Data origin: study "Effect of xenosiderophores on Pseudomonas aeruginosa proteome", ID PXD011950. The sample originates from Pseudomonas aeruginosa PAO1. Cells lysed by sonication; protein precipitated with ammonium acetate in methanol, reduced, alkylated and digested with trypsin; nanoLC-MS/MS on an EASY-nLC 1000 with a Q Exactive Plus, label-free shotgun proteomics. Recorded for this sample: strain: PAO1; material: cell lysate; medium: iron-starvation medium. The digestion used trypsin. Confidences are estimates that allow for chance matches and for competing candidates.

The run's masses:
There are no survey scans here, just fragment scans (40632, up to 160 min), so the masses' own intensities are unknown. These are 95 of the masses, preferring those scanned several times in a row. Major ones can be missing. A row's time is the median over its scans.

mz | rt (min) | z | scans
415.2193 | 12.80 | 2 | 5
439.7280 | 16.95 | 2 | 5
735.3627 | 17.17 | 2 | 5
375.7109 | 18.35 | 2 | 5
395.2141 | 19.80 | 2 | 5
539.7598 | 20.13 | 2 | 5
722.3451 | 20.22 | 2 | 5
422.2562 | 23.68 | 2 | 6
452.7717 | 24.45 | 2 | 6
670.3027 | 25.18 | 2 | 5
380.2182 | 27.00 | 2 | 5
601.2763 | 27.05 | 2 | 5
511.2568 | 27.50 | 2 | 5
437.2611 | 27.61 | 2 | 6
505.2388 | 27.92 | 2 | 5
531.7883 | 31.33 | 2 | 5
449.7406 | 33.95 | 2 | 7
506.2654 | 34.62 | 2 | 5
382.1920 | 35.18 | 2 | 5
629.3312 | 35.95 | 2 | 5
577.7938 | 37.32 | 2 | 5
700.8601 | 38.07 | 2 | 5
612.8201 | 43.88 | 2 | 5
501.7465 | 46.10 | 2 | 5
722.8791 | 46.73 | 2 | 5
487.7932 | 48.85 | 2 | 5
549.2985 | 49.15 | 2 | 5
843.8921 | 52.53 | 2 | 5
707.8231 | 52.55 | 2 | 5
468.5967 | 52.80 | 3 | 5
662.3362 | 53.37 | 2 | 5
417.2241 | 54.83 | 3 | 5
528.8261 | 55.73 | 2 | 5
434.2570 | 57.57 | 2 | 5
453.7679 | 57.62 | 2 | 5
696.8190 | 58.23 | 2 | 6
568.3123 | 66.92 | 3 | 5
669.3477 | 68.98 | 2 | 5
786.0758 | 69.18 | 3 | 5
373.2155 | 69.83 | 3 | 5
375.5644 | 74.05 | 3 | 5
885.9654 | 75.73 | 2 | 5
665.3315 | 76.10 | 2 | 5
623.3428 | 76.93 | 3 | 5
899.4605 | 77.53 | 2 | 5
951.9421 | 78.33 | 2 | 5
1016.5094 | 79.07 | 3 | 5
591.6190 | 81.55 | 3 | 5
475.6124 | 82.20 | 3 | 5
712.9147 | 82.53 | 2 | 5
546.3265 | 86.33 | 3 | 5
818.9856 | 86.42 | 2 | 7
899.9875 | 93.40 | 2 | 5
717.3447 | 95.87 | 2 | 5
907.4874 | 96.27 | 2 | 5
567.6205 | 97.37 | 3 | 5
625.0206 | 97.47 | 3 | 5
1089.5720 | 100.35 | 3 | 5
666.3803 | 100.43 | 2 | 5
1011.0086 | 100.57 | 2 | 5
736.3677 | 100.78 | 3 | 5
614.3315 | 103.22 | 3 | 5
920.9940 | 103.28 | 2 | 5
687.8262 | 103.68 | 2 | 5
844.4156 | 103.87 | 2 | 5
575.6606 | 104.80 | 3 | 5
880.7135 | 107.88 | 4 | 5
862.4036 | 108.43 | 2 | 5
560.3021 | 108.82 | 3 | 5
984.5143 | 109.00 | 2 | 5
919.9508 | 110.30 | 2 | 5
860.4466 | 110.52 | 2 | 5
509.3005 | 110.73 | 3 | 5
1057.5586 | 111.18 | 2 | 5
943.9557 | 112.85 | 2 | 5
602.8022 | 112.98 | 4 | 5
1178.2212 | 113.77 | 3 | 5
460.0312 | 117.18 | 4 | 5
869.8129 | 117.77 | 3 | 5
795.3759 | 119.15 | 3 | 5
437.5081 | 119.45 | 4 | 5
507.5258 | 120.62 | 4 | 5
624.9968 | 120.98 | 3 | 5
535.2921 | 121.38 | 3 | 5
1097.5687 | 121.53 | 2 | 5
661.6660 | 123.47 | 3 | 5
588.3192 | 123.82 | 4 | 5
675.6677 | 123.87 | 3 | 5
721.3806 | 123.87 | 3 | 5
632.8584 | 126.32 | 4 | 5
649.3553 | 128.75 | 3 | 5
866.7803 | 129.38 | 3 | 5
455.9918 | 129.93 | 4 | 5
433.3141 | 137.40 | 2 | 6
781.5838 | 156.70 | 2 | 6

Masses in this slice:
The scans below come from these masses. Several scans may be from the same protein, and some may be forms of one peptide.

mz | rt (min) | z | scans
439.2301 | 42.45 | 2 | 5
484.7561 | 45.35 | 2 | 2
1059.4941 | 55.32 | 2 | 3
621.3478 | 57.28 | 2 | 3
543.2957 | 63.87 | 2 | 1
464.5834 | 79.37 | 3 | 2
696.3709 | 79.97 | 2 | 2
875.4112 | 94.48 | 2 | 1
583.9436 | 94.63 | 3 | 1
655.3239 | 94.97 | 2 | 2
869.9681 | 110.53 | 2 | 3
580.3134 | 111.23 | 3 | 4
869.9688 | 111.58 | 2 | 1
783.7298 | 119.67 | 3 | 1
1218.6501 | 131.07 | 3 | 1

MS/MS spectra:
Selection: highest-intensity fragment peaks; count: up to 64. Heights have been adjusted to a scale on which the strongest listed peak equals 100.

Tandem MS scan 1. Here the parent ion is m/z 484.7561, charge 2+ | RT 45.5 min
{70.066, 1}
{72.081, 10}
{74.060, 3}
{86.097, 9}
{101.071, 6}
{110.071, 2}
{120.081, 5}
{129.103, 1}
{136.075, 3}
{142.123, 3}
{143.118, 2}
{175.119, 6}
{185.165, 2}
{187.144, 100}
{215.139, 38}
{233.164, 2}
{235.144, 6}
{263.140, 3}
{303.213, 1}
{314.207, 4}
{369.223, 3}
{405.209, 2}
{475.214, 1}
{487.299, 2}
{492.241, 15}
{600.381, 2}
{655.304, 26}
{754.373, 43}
Possible sequences: {"TIVYSTER": 0.99}
Protein: Probable binding protein component of ABC iron transporter PA5217 (PA5217, Q9HTX3)
Fragment matches:
* 72.081 = immonium V
* 74.060 = a1
* 86.097 = immonium L/I
* 136.075 = immonium Y
* 175.119 = y1
* 187.144 = a2
* 215.139 = b2
* 235.144 = internal-VY-CO
* 263.140 = internal-VY
* 314.207 = b3
* 405.209 = y3
* 475.214 = y4-NH3
* 492.241 = y4
* 655.304 = y5
* 754.373 = y6

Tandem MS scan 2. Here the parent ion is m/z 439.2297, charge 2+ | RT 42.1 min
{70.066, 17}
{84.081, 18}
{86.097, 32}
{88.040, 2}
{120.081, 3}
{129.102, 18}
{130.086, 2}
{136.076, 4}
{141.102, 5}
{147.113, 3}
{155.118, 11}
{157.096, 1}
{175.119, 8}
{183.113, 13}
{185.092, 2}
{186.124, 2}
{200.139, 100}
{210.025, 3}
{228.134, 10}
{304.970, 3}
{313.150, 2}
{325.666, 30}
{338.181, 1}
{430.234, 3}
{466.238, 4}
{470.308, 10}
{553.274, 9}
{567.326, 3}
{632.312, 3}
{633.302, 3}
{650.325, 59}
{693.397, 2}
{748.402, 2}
Possible sequences: {"NIPSQYR": 0.99}
Protein: Probable binding protein component of ABC iron transporter PA5217 (PA5217, Q9HTX3)
Fragment matches:
* 70.066 = immonium P
* 86.097 = immonium L/I
* 136.076 = immonium Y
* 157.096 = internal-PS-CO
* 175.119 = y1
* 185.092 = internal-PS
* 200.139 = a2
* 228.134 = b2
* 313.150 = internal-PSQ
* 325.666 = y5²⁺
* 338.181 = y2
* 466.238 = y3
* 553.274 = y4
* 632.312 = y5-H2O
* 633.302 = y5-NH3
* 650.325 = y5

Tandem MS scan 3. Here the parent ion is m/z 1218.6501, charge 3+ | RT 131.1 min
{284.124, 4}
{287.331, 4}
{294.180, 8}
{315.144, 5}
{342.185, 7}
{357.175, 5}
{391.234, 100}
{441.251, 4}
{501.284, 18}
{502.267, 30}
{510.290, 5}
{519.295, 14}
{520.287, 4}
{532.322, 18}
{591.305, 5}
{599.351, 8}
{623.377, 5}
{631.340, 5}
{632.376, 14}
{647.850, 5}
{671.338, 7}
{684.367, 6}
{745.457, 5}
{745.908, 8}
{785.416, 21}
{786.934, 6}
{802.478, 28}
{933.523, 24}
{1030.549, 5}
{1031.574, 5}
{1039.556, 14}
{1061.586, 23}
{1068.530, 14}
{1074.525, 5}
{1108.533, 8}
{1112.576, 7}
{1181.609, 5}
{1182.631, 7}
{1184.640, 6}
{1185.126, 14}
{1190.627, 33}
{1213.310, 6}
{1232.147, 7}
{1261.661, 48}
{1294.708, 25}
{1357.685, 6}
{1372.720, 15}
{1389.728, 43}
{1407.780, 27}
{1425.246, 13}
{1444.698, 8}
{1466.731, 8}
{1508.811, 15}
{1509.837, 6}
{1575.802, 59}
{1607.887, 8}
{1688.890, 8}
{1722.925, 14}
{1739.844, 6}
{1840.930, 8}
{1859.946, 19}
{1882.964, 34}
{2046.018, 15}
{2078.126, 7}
Possible sequences: {"IKAEGANTPADLLLTVDAGNLWQAEQMGLLQPFK via the M+1 peak": 0.90}
Protein: Probable binding protein component of ABC iron transporter PA5217 (PA5217, Q9HTX3)
Fragment matches:
* 284.124 = internal-PAD
* 294.180 = y2
* 315.144 = internal-WQ
* 391.234 = y3
* 501.284 = y4-H2O
* 502.267 = y4-NH3
* 510.290 = internal-PADLL
* 519.295 = y4
* 591.305 = b12²⁺
* 623.377 = internal-PADLLL
* 631.340 = y11²⁺
* 632.376 = y5
* 647.850 = b13²⁺
* 684.367 = b7
* 745.457 = y6
* 745.908 = b15-H2O²⁺
* 785.416 = b8
* 802.478 = y7
* 933.523 = y8
* 1030.549 = b21-H2O²⁺
* 1039.556 = b21²⁺
* 1061.586 = y9
* 1068.530 = b11
* 1181.609 = b12
* 1190.627 = y10
* 1232.147 = b24²⁺
* 1261.661 = y11
* 1294.708 = b13
* 1372.720 = y12-NH3
* 1389.728 = y12
* 1407.780 = b14
* 1508.811 = b15
* 1575.802 = y13
* 1607.887 = b16
* 1688.890 = y14
* 1722.925 = b17
* 1859.946 = y16
* 2046.018 = y18
* 2078.126 = b21

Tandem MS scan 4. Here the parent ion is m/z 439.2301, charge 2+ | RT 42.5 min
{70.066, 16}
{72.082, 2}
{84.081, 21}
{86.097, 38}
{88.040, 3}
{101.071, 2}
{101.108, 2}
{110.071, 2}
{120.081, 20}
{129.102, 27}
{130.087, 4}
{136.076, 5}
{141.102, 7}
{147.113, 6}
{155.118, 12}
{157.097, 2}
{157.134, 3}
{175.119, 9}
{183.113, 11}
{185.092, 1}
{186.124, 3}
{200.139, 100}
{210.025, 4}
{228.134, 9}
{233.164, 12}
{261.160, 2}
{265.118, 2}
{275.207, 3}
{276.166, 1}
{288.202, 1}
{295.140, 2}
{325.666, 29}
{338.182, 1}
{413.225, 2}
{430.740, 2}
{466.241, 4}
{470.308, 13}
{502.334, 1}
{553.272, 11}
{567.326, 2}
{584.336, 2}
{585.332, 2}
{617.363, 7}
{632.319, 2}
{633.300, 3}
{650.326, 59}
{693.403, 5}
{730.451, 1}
Same precursor as scan 2 and at about the same time. The peaks in common include scan 2's b2, y1, y2, y3, y4, y5 and y5²⁺.
Possible sequences: {"NIPSQYR": 0.99}
Protein: Probable binding protein component of ABC iron transporter PA5217 (PA5217, Q9HTX3)
Fragment matches:
* 70.066 = immonium P
* 86.097 = immonium L/I
* 101.071 = immonium Q
* 136.076 = immonium Y
* 157.097 = internal-PS-CO
* 175.119 = y1
* 185.092 = internal-PS
* 200.139 = a2
* 228.134 = b2
* 325.666 = y5²⁺
* 338.182 = y2
* 466.241 = y3
* 553.272 = y4
* 632.319 = y5-H2O
* 633.300 = y5-NH3
* 650.326 = y5

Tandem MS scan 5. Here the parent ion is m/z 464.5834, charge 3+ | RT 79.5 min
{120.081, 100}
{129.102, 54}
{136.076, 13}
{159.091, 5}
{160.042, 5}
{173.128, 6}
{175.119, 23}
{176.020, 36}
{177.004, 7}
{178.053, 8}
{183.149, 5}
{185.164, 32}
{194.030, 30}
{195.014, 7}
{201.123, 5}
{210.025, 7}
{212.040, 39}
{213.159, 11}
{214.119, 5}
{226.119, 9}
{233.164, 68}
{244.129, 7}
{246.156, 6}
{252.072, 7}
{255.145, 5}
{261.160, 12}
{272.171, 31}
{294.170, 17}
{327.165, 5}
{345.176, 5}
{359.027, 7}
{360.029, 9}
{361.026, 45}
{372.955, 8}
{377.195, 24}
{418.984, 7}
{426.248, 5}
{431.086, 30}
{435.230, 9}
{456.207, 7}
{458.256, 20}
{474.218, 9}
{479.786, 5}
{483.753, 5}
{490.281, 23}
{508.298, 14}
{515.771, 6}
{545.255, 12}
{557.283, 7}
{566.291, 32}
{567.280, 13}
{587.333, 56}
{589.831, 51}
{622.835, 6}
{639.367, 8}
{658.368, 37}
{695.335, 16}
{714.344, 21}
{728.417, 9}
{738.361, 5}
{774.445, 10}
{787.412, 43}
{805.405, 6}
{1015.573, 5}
Possible sequences: {"FITDKEAPLMAR": 0.99}
Protein: Probable binding protein component of ABC iron transporter PA5217 (PA5217, Q9HTX3)
Fragment matches:
* 120.081 = immonium F
* 175.119 = y1
* 233.164 = a2
* 244.129 = internal-DK
* 246.156 = y2
* 261.160 = b2
* 294.170 = y5²⁺
* 327.165 = internal-TDK-H2O
* 345.176 = internal-TDK
* 377.195 = y3
* 458.256 = y8²⁺
* 474.218 = internal-TDKE
* 490.281 = y4
* 515.771 = y9²⁺
* 557.283 = y10-H2O²⁺
* 566.291 = y10²⁺
* 587.333 = y5
* 622.835 = y11²⁺
* 658.368 = y6
* 787.412 = y7
* 805.405 = b7

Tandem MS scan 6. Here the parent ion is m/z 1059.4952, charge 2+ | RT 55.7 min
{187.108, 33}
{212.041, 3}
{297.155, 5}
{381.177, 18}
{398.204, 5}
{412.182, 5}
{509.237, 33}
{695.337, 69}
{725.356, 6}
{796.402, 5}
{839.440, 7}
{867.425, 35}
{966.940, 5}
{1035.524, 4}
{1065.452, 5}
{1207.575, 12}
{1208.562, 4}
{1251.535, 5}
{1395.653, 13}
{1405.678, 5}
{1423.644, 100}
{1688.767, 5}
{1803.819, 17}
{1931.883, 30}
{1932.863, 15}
Possible sequences: {"AARPEAEAAPAGDSEPPADQPA": 0.90}
Protein: Type VI secretion system contractile sheath small subunit (PA2365, Q9I1B4)
Fragment matches:
* 187.108 = y2
* 297.155 = y3-H2O
* 381.177 = internal-PPAD
* 412.182 = y4-H2O
* 509.237 = internal-PPADQ
* 695.337 = y7
* 725.356 = b7
* 796.402 = b8
* 839.440 = a9
* 867.425 = b9
* 1035.524 = b11
* 1065.452 = y11-H2O
* 1207.575 = b13
* 1251.535 = y13
* 1395.653 = a15
* 1423.644 = b15
* 1688.767 = b18
* 1803.819 = b19
* 1931.883 = b20

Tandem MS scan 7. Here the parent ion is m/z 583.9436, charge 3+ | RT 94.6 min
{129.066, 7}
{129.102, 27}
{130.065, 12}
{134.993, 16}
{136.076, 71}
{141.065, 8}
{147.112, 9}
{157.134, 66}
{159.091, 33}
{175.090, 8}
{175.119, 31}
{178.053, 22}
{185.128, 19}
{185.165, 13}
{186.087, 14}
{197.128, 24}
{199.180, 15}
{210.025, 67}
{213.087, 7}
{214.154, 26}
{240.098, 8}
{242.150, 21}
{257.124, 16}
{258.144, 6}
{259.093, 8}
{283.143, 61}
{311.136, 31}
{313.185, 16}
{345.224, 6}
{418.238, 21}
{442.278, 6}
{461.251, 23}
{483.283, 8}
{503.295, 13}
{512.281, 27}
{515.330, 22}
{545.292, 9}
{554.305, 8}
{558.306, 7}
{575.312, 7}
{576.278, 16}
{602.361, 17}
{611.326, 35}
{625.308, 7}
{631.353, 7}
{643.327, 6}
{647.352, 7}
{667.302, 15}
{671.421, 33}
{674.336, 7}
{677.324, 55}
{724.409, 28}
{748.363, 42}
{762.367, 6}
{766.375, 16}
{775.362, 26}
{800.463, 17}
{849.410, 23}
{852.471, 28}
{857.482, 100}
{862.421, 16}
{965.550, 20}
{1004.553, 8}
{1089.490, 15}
Possible sequences: {"AIQQAMEETATDWQK": 0.99}
Protein: Putrescine transport system permease protein PotI (spuH, Q9I6I7)
Fragment matches:
* 129.102 = y1-H2O
* 147.112 = y1
* 157.134 = a2
* 159.091 = immonium W
* 185.128 = b2
* 258.144 = y2-NH3
* 313.185 = b3
* 461.251 = y3
* 512.281 = b5
* 576.278 = y4
* 625.308 = b6-H2O
* 643.327 = b6
* 677.324 = y5
* 748.363 = y6
* 849.410 = y7
* 1089.490 = y9-H2O

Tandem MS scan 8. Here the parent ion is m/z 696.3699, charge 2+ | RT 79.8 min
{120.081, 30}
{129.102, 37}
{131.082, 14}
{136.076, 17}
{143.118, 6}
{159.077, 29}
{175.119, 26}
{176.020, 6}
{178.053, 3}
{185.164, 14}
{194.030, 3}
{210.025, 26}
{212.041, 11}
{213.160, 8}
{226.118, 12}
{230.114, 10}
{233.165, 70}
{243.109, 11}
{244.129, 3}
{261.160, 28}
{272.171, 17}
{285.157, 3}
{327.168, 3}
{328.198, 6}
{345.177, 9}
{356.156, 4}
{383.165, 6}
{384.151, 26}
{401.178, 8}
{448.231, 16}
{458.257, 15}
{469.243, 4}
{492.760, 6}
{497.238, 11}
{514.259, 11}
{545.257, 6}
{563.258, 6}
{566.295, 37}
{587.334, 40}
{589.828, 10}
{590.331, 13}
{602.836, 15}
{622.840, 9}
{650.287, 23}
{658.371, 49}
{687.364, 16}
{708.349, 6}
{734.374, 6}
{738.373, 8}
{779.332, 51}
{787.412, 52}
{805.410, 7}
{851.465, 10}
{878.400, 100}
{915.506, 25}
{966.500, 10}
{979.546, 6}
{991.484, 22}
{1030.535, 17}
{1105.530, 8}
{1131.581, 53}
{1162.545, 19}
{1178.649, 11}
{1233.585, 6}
Same neutral mass as scan 5, at another charge and at about the same time. The peaks in common include scan 5's b7, y1, y5, y6, y7, y8²⁺, y10²⁺ and y11²⁺.
Possible sequences: {"FITDKEAPLMAR": 0.99}
Protein: Probable binding protein component of ABC iron transporter PA5217 (PA5217, Q9HTX3)
Fragment matches:
* 120.081 = immonium F
* 175.119 = y1
* 233.165 = a2
* 244.129 = internal-DK
* 261.160 = b2
* 327.168 = internal-TDK-H2O
* 345.177 = internal-TDK
* 458.257 = y8²⁺
* 566.295 = y10²⁺
* 587.334 = y5
* 622.840 = y11²⁺
* 658.371 = y6
* 687.364 = precursor-H2O²⁺
* 734.374 = b6
* 787.412 = y7
* 805.410 = b7
* 915.506 = y8
* 1030.535 = y9
* 1131.581 = y10
Likely also present: SAAGNIVESDSWR [z=2] - b2 159.077, b3 230.114, b5 401.178, y3 448.231, b6 514.259, y4 563.258, y5 650.287, y6 779.332, y7 878.400, y8 991.484, y9 1105.530, y10 1162.545, y11 1233.585

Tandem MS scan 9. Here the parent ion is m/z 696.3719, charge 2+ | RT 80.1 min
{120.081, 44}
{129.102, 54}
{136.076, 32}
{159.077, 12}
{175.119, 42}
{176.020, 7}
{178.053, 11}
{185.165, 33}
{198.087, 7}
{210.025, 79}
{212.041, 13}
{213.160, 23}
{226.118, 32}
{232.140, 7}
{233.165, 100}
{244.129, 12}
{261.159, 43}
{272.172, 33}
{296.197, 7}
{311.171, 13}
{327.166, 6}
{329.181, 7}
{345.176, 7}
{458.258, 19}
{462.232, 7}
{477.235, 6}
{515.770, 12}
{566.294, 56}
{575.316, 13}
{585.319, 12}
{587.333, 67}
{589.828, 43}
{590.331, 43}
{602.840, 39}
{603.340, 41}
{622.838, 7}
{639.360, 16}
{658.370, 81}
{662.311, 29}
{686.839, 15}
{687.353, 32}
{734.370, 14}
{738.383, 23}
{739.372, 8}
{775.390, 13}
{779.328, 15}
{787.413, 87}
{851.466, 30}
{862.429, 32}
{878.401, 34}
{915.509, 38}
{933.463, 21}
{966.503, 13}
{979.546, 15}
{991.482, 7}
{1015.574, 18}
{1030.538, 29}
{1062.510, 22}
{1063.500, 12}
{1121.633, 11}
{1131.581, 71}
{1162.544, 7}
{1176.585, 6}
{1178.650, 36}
The same neutral mass as scan 5, in a different charge state. Recurring here: that scan's y1, y5, y6, y7, y8²⁺, y9²⁺, y10²⁺ and y11²⁺.
Possible sequences: {"FITDKEAPLMAR": 0.99}
Protein: Probable binding protein component of ABC iron transporter PA5217 (PA5217, Q9HTX3)
Fragment matches:
* 120.081 = immonium F
* 175.119 = y1
* 233.165 = a2
* 244.129 = internal-DK
* 261.159 = b2
* 327.166 = internal-TDK-H2O
* 345.176 = internal-TDK
* 458.258 = y8²⁺
* 477.235 = b4
* 515.770 = y9²⁺
* 566.294 = y10²⁺
* 587.333 = y5
* 622.838 = y11²⁺
* 658.370 = y6
* 734.370 = b6
* 787.413 = y7
* 915.509 = y8
* 1030.538 = y9
* 1131.581 = y10
Likely also present: QSLEASLAETEGR [z=2] - y2 232.140, b3 329.181, y4 462.232, y6 662.311, y7 775.390, y8 862.429, y9 933.463, y10 1062.510

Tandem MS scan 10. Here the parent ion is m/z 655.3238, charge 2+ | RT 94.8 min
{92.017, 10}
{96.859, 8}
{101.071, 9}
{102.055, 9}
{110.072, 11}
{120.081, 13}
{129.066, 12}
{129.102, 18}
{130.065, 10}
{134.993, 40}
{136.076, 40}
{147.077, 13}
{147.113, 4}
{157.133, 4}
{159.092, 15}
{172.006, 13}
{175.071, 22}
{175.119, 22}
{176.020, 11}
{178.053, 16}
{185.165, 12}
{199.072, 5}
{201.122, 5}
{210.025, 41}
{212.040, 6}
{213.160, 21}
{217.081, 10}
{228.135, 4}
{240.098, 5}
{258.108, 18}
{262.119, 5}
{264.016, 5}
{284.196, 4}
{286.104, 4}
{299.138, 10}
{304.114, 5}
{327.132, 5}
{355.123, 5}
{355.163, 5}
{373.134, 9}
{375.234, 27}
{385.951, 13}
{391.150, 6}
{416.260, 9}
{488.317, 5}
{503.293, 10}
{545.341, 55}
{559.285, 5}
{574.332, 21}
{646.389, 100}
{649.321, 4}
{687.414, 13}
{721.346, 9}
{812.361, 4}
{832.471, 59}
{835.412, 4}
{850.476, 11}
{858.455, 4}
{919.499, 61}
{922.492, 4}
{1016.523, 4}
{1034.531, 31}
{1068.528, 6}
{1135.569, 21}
Possible sequences: {"SSTDSWTGLSLR": 0.99}
Protein: Probable binding protein component of ABC iron transporter PA5217 (PA5217, Q9HTX3)
Fragment matches:
* 147.077 = a2
* 159.092 = immonium W
* 175.071 = b2
* 175.119 = y1
* 199.072 = internal-TD-H2O
* 201.122 = internal-LS
* 217.081 = internal-TD
* 258.108 = b3-H2O
* 286.104 = internal-STD-H2O
* 304.114 = internal-STD
* 373.134 = b4-H2O
* 375.234 = y3
* 391.150 = b4
* 488.317 = y4
* 545.341 = y5
* 559.285 = y10-H2O²⁺
* 646.389 = y6
* 832.471 = y7
* 919.499 = y8
* 1016.523 = y9-H2O
* 1034.531 = y9
* 1135.569 = y10

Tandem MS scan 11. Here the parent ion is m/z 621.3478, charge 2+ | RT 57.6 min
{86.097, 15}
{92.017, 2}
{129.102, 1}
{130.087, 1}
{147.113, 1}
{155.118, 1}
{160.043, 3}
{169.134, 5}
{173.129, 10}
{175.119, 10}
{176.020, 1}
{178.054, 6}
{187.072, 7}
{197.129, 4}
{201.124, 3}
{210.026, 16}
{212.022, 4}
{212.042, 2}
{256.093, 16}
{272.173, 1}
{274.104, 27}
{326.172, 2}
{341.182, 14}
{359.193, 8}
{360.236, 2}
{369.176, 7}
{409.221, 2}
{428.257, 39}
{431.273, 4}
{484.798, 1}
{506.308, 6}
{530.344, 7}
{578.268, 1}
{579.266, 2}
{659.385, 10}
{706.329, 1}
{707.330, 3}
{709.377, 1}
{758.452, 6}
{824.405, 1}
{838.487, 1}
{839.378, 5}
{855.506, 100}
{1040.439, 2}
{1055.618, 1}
Possible sequences: {"ADSIPVEVAGKR": 0.99}
Protein: Probable binding protein component of ABC iron transporter PA5217 (PA5217, Q9HTX3)
Fragment matches:
* 86.097 = immonium L/I
* 169.134 = internal-PV-CO
* 173.129 = internal-SI-CO
* 175.119 = y1
* 187.072 = b2
* 197.129 = internal-PV
* 201.124 = internal-SI
* 256.093 = b3-H2O
* 274.104 = b3
* 326.172 = internal-PVE
* 360.236 = y3
* 369.176 = b4-H2O
* 428.257 = y8²⁺
* 431.273 = y4
* 484.798 = y9²⁺
* 530.344 = y5
* 659.385 = y6
* 758.452 = y7
* 838.487 = y8-NH3
* 855.506 = y8
* 1055.618 = y10

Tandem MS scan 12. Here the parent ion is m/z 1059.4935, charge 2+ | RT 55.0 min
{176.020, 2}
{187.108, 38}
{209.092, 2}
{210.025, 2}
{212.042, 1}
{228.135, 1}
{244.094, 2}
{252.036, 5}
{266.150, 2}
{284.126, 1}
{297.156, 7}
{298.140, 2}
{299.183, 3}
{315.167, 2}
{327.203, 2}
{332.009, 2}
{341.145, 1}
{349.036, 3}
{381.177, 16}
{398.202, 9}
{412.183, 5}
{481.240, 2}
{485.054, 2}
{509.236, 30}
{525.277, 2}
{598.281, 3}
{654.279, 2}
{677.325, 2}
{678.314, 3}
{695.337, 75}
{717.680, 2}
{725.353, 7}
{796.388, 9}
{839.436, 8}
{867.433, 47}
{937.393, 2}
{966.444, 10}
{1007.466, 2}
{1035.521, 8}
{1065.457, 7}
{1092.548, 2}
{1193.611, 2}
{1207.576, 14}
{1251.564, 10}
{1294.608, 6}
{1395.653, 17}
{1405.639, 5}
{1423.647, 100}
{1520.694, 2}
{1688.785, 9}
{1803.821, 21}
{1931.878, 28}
Same precursor as scan 6. Recurring here: that scan's b11, b13, b15, b18, b19, b20, y2 and y7.
Possible sequences: {"AARPEAEAAPAGDSEPPADQPA": 0.99}
Protein: Type VI secretion system contractile sheath small subunit (PA2365, Q9I1B4)
Fragment matches:
* 187.108 = y2
* 244.094 = internal-DQ
* 266.150 = internal-PPA
* 284.126 = internal-PAD
* 297.156 = y3-H2O
* 298.140 = y3-NH3
* 299.183 = b3
* 315.167 = y3
* 341.145 = internal-DQP
* 381.177 = internal-PPAD
* 412.183 = y4-H2O
* 509.236 = internal-PPADQ
* 525.277 = b5
* 598.281 = y6
* 677.325 = y7-H2O
* 678.314 = y7-NH3
* 695.337 = y7
* 725.353 = b7
* 796.388 = b8
* 839.436 = a9
* 867.433 = b9
* 966.444 = b20²⁺
* 1035.521 = b11
* 1065.457 = y11-H2O
* 1092.548 = b12
* 1207.576 = b13
* 1251.564 = y13
* 1294.608 = b14
* 1395.653 = a15
* 1405.639 = b15-H2O
* 1423.647 = b15
* 1520.694 = b16
* 1688.785 = b18
* 1803.821 = b19
* 1931.878 = b20

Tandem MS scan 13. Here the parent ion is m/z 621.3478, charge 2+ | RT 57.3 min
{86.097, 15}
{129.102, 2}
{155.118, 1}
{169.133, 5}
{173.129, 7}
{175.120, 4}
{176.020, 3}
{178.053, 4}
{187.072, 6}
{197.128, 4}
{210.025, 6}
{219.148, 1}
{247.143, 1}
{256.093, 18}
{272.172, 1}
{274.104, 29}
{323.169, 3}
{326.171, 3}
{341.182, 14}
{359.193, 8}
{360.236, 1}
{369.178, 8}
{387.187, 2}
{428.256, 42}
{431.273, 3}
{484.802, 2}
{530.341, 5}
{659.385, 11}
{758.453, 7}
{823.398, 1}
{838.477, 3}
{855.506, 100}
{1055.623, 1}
Same precursor as scan 11 and at about the same time. The peaks in common include scan 11's y4, y5, y6, y7, y8, y8²⁺, y9²⁺ and y10.
Possible sequences: {"ADSIPVEVAGKR": 0.99}
Protein: Probable binding protein component of ABC iron transporter PA5217 (PA5217, Q9HTX3)
Fragment matches:
* 86.097 = immonium L/I
* 169.133 = internal-PV-CO
* 175.120 = y1
* 187.072 = b2
* 197.128 = internal-PV
* 256.093 = b3-H2O
* 274.104 = b3
* 326.171 = internal-PVE
* 359.193 = a4
* 360.236 = y3
* 369.178 = b4-H2O
* 387.187 = b4
* 428.256 = y8²⁺
* 431.273 = y4
* 484.802 = y9²⁺
* 530.341 = y5
* 659.385 = y6
* 758.453 = y7
* 838.477 = y8-NH3
* 855.506 = y8
* 1055.623 = y10

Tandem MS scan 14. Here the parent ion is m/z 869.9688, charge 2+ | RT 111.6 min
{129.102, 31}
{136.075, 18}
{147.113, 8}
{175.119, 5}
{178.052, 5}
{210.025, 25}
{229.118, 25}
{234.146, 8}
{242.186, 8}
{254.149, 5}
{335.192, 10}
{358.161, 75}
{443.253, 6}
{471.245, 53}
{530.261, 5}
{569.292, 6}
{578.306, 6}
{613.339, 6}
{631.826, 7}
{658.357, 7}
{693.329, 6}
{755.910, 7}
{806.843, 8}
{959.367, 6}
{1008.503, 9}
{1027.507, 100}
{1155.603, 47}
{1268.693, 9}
Possible sequences: {"IDELIKPVFDAYTSK": 0.99}
Protein: Probable binding protein component of ABC iron transporter PA5217 (PA5217, Q9HTX3)
Fragment matches:
* 129.102 = y1-H2O
* 136.075 = immonium Y
* 147.113 = y1
* 229.118 = b2
* 234.146 = y2
* 242.186 = internal-IK
* 335.192 = y3
* 358.161 = b3
* 443.253 = a4
* 471.245 = b4
* 530.261 = internal-PVFDA
* 569.292 = y5
* 578.306 = y10²⁺
* 693.329 = internal-PVFDAY
* 755.910 = y13²⁺
* 1027.507 = y9
* 1155.603 = y10
* 1268.693 = y11

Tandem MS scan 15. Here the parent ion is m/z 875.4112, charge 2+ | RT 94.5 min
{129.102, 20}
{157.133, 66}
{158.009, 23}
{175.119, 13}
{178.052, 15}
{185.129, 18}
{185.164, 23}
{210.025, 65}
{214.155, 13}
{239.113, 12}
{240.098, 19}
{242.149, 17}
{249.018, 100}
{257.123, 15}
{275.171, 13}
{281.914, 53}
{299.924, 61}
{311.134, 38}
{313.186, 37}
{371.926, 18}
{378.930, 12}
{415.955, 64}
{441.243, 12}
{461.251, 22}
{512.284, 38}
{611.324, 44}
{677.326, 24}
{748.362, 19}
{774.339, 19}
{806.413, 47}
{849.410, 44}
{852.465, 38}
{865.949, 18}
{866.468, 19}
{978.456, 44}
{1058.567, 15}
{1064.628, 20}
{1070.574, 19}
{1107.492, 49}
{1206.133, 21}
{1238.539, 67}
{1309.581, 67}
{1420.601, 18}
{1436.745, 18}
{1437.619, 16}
The same neutral mass as scan 7, in a different charge state and at about the same time. Recurring here: scan 7's b2, b3, b5, y3, y5, y6 and y7.
Possible sequences: {"AIQQAMEETATDWQK": 0.99}
Protein: Putrescine transport system permease protein PotI (spuH, Q9I6I7)
Fragment matches:
* 129.102 = y1-H2O
* 157.133 = a2
* 185.129 = b2
* 214.155 = internal-IQ-CO
* 242.149 = internal-IQ
* 257.123 = internal-QQ
* 275.171 = y2
* 313.186 = b3
* 441.243 = b4
* 461.251 = y3
* 512.284 = b5
* 677.326 = y5
* 748.362 = y6
* 774.339 = y13-H2O²⁺
* 849.410 = y7
* 978.456 = y8
* 1107.492 = y9
* 1238.539 = y10
* 1309.581 = y11
* 1420.601 = y12-NH3
* 1437.619 = y12

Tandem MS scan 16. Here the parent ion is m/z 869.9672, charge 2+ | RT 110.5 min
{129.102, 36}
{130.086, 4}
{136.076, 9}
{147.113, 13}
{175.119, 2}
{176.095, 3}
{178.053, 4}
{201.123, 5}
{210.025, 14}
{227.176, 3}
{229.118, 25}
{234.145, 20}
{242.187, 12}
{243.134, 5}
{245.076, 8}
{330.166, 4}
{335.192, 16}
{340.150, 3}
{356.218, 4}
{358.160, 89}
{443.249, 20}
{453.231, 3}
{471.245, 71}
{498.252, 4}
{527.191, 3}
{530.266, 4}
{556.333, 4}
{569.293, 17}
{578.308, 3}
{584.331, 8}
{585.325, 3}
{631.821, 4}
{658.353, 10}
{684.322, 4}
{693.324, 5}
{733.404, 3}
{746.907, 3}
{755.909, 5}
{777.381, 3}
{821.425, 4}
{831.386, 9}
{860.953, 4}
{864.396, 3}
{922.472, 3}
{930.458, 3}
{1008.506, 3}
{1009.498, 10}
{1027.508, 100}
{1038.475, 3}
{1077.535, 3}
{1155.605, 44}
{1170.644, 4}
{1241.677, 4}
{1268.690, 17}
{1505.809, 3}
Same precursor as scan 14. Recurring here: that scan's y2, y3, y5, y9, y10, y10²⁺, y11 and y13²⁺.
Possible sequences: {"IDELIKPVFDAYTSK": 0.99}
Protein: Probable binding protein component of ABC iron transporter PA5217 (PA5217, Q9HTX3)
Fragment matches:
* 129.102 = y1-H2O
* 130.086 = y1-NH3
* 136.076 = immonium Y
* 147.113 = y1
* 201.123 = a2
* 227.176 = internal-LI
* 229.118 = b2
* 234.145 = y2
* 242.187 = internal-IK
* 243.134 = internal-EL
* 245.076 = internal-DE
* 330.166 = a3
* 335.192 = y3
* 340.150 = b3-H2O
* 356.218 = internal-ELI
* 358.160 = b3
* 443.249 = a4
* 453.231 = b4-H2O
* 471.245 = b4
* 498.252 = y4
* 556.333 = a5
* 569.293 = y5
* 578.308 = y10²⁺
* 584.331 = b5
* 684.322 = y6
* 693.324 = internal-PVFDAY
* 746.907 = y13-H2O²⁺
* 755.909 = y13²⁺
* 831.386 = y7
* 860.953 = precursor-H2O²⁺
* 930.458 = y8
* 1009.498 = y9-H2O
* 1027.508 = y9
* 1155.605 = y10
* 1170.644 = b10
* 1241.677 = b11
* 1268.690 = y11

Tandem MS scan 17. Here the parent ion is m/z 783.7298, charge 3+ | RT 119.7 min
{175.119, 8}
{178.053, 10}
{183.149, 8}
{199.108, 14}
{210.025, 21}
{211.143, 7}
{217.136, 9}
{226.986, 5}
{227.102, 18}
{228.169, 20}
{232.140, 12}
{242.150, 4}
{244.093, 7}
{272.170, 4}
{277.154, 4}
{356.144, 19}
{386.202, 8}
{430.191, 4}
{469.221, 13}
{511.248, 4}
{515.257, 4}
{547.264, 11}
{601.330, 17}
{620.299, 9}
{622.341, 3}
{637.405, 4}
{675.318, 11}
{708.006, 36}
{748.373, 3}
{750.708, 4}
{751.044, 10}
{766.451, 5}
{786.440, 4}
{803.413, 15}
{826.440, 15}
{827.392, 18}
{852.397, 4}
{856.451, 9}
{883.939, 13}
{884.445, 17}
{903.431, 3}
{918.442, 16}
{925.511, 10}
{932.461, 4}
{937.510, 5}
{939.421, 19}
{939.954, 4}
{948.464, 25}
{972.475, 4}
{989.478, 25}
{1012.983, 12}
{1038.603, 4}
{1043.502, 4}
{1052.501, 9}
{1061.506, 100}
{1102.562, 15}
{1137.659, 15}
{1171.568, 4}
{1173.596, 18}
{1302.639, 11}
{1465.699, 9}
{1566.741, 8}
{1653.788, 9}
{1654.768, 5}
Possible sequences: {"VKPEELSTYEALADKQWEGR": 0.99}
Protein: Probable binding protein component of ABC iron transporter PA5217 (PA5217, Q9HTX3)
Fragment matches:
* 175.119 = y1
* 199.108 = internal-PE-CO
* 211.143 = b2-NH3
* 227.102 = internal-PE
* 228.169 = b2
* 232.140 = y2
* 356.144 = internal-PEE
* 515.257 = b9-H2O²⁺
* 547.264 = y4
* 675.318 = y5
* 708.006 = y18³⁺
* 750.708 = y19³⁺
* 803.413 = y6
* 827.392 = y14²⁺
* 883.939 = y15²⁺
* 884.445 = y15²⁺ iso1
* 918.442 = y7
* 939.954 = y16-NH3²⁺
* 948.464 = y16²⁺
* 989.478 = y8
* 1012.983 = y17²⁺
* 1052.501 = y18-H2O²⁺
* 1061.506 = y18²⁺
* 1102.562 = y9
* 1173.596 = y10
* 1302.639 = y11
* 1465.699 = y12
* 1566.741 = y13
* 1653.788 = y14

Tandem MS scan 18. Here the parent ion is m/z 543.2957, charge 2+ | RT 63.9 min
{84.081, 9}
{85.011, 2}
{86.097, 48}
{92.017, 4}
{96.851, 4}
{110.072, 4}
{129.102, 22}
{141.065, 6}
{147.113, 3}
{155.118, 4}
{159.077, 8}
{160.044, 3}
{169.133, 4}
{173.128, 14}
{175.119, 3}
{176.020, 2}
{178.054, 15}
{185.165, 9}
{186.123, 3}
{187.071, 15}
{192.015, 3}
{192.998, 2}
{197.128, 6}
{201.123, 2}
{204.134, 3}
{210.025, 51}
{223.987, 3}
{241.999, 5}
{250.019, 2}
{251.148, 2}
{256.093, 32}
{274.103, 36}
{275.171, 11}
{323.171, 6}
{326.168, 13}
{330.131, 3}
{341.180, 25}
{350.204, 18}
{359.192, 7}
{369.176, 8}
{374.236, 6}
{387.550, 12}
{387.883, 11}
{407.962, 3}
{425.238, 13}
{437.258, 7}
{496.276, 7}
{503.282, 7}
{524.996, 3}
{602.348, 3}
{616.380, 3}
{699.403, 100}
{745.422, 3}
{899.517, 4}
Against scan 11, this peptide measures about 156.10 Da lighter. Shared peaks include that scan's b2 and b3. Moved by the same mass: that scan's y3 to 204.134 (y2 here), y4 to 275.171 (y3 here), y5 to 374.236 (y4 here), y6 to 503.282 (y5 here), y7 to 602.348 (y6 here).
Possible sequences: {"ADSIPVEVAGK": 0.99}
Protein: Probable binding protein component of ABC iron transporter PA5217 (PA5217, Q9HTX3)
Fragment matches:
* 84.081 = immonium K-NH3
* 86.097 = immonium L/I
* 129.102 = y1-H2O
* 147.113 = y1
* 159.077 = a2
* 169.133 = internal-PV-CO
* 173.128 = internal-SI-CO
* 186.123 = y2-H2O
* 187.071 = b2
* 197.128 = internal-PV
* 201.123 = internal-SI
* 204.134 = y2
* 256.093 = b3-H2O
* 274.103 = b3
* 275.171 = y3
* 326.168 = internal-PVE
* 350.204 = y7²⁺
* 369.176 = b4-H2O
* 374.236 = y4
* 425.238 = internal-PVEV
* 496.276 = internal-PVEVA
* 503.282 = y5
* 602.348 = y6
* 699.403 = y7
* 899.517 = y9

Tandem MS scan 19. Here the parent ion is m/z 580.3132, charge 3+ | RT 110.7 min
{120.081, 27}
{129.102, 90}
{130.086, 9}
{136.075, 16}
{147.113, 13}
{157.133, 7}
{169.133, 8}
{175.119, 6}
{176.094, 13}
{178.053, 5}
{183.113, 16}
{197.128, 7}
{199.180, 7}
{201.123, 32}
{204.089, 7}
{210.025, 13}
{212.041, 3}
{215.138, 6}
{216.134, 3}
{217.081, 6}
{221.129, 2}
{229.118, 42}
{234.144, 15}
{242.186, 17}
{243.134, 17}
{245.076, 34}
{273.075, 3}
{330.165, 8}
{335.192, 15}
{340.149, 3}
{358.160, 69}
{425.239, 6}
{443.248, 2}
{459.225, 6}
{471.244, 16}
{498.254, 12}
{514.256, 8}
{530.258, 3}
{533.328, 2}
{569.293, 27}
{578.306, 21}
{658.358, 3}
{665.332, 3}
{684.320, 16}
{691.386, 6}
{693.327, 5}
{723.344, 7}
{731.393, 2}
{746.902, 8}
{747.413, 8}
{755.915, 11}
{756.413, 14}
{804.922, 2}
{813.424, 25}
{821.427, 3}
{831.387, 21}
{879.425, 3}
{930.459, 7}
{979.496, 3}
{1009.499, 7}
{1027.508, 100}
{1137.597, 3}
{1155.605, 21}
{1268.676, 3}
The same neutral mass as scan 16, in a different charge state and at about the same time. Recurring here: scan 16's y6, y7, y8, y9, y10, y10²⁺, y11 and y13²⁺.
Possible sequences: {"IDELIKPVFDAYTSK": 0.99}
Protein: Probable binding protein component of ABC iron transporter PA5217 (PA5217, Q9HTX3)
Fragment matches:
* 120.081 = immonium F
* 129.102 = y1-H2O
* 130.086 = y1-NH3
* 136.075 = immonium Y
* 147.113 = y1
* 169.133 = internal-PV-CO
* 197.128 = internal-PV
* 201.123 = a2
* 215.138 = internal-EL-CO
* 216.134 = y2-H2O
* 217.081 = internal-DE-CO
* 229.118 = b2
* 234.144 = y2
* 242.186 = internal-IK
* 243.134 = internal-EL
* 245.076 = internal-DE
* 330.165 = a3
* 335.192 = y3
* 340.149 = b3-H2O
* 358.160 = b3
* 443.248 = a4
* 459.225 = internal-PVFD
* 471.244 = b4
* 498.254 = y4
* 514.256 = y9²⁺
* 530.258 = internal-PVFDA
* 569.293 = y5
* 578.306 = y10²⁺
* 684.320 = y6
* 691.386 = y12²⁺
* 693.327 = internal-PVFDAY
* 746.902 = y13-H2O²⁺
* 755.915 = y13²⁺
* 756.413 = y13²⁺ iso1
* 813.424 = y14²⁺
* 831.387 = y7
* 930.459 = y8
* 1009.499 = y9-H2O
* 1027.508 = y9
* 1137.597 = y10-H2O
* 1155.605 = y10
* 1268.676 = y11

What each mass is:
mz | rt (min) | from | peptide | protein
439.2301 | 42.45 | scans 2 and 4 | NIPSQYR | PA5217
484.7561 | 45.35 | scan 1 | TIVYSTER | PA5217
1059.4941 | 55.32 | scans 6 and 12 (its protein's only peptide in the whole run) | AARPEAEAAPAGDSEPPADQPA | Type VI secretion system contractile sheath small subunit (Q9I1B4) (rests on one peptide)
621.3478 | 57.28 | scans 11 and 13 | ADSIPVEVAGKR | PA5217
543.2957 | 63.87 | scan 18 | ADSIPVEVAGK | PA5217
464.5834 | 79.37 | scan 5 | FITDKEAPLMAR | PA5217
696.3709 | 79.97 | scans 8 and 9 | FITDKEAPLMAR | PA5217
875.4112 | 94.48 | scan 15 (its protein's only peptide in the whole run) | AIQQAMEETATDWQK | spuH (rests on one peptide)
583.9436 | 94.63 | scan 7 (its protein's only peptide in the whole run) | AIQQAMEETATDWQK | spuH (rests on one peptide)
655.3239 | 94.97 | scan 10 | SSTDSWTGLSLR | PA5217
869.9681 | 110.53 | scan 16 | IDELIKPVFDAYTSK | PA5217
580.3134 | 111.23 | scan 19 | IDELIKPVFDAYTSK | PA5217
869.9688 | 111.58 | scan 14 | IDELIKPVFDAYTSK | PA5217
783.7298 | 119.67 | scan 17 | VKPEELSTYEALADKQWEGR | PA5217
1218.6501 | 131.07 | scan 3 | IKAEGANTPADLLLTVDAGNLWQAEQMGLLQPFK via the M+1 peak | PA5217

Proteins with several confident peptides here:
- Scans 1, 2, 3, 4, 5, 8, 9, 10, 11, 13, 14, 16, 17, 18 and 19: 9 peptides of Probable binding protein component of ABC iron transporter PA5217 (PA5217, Q9HTX3). These scans cover residues 32-46, 53-98, 105-123, 126-153 and 307-318 of its 332 residues.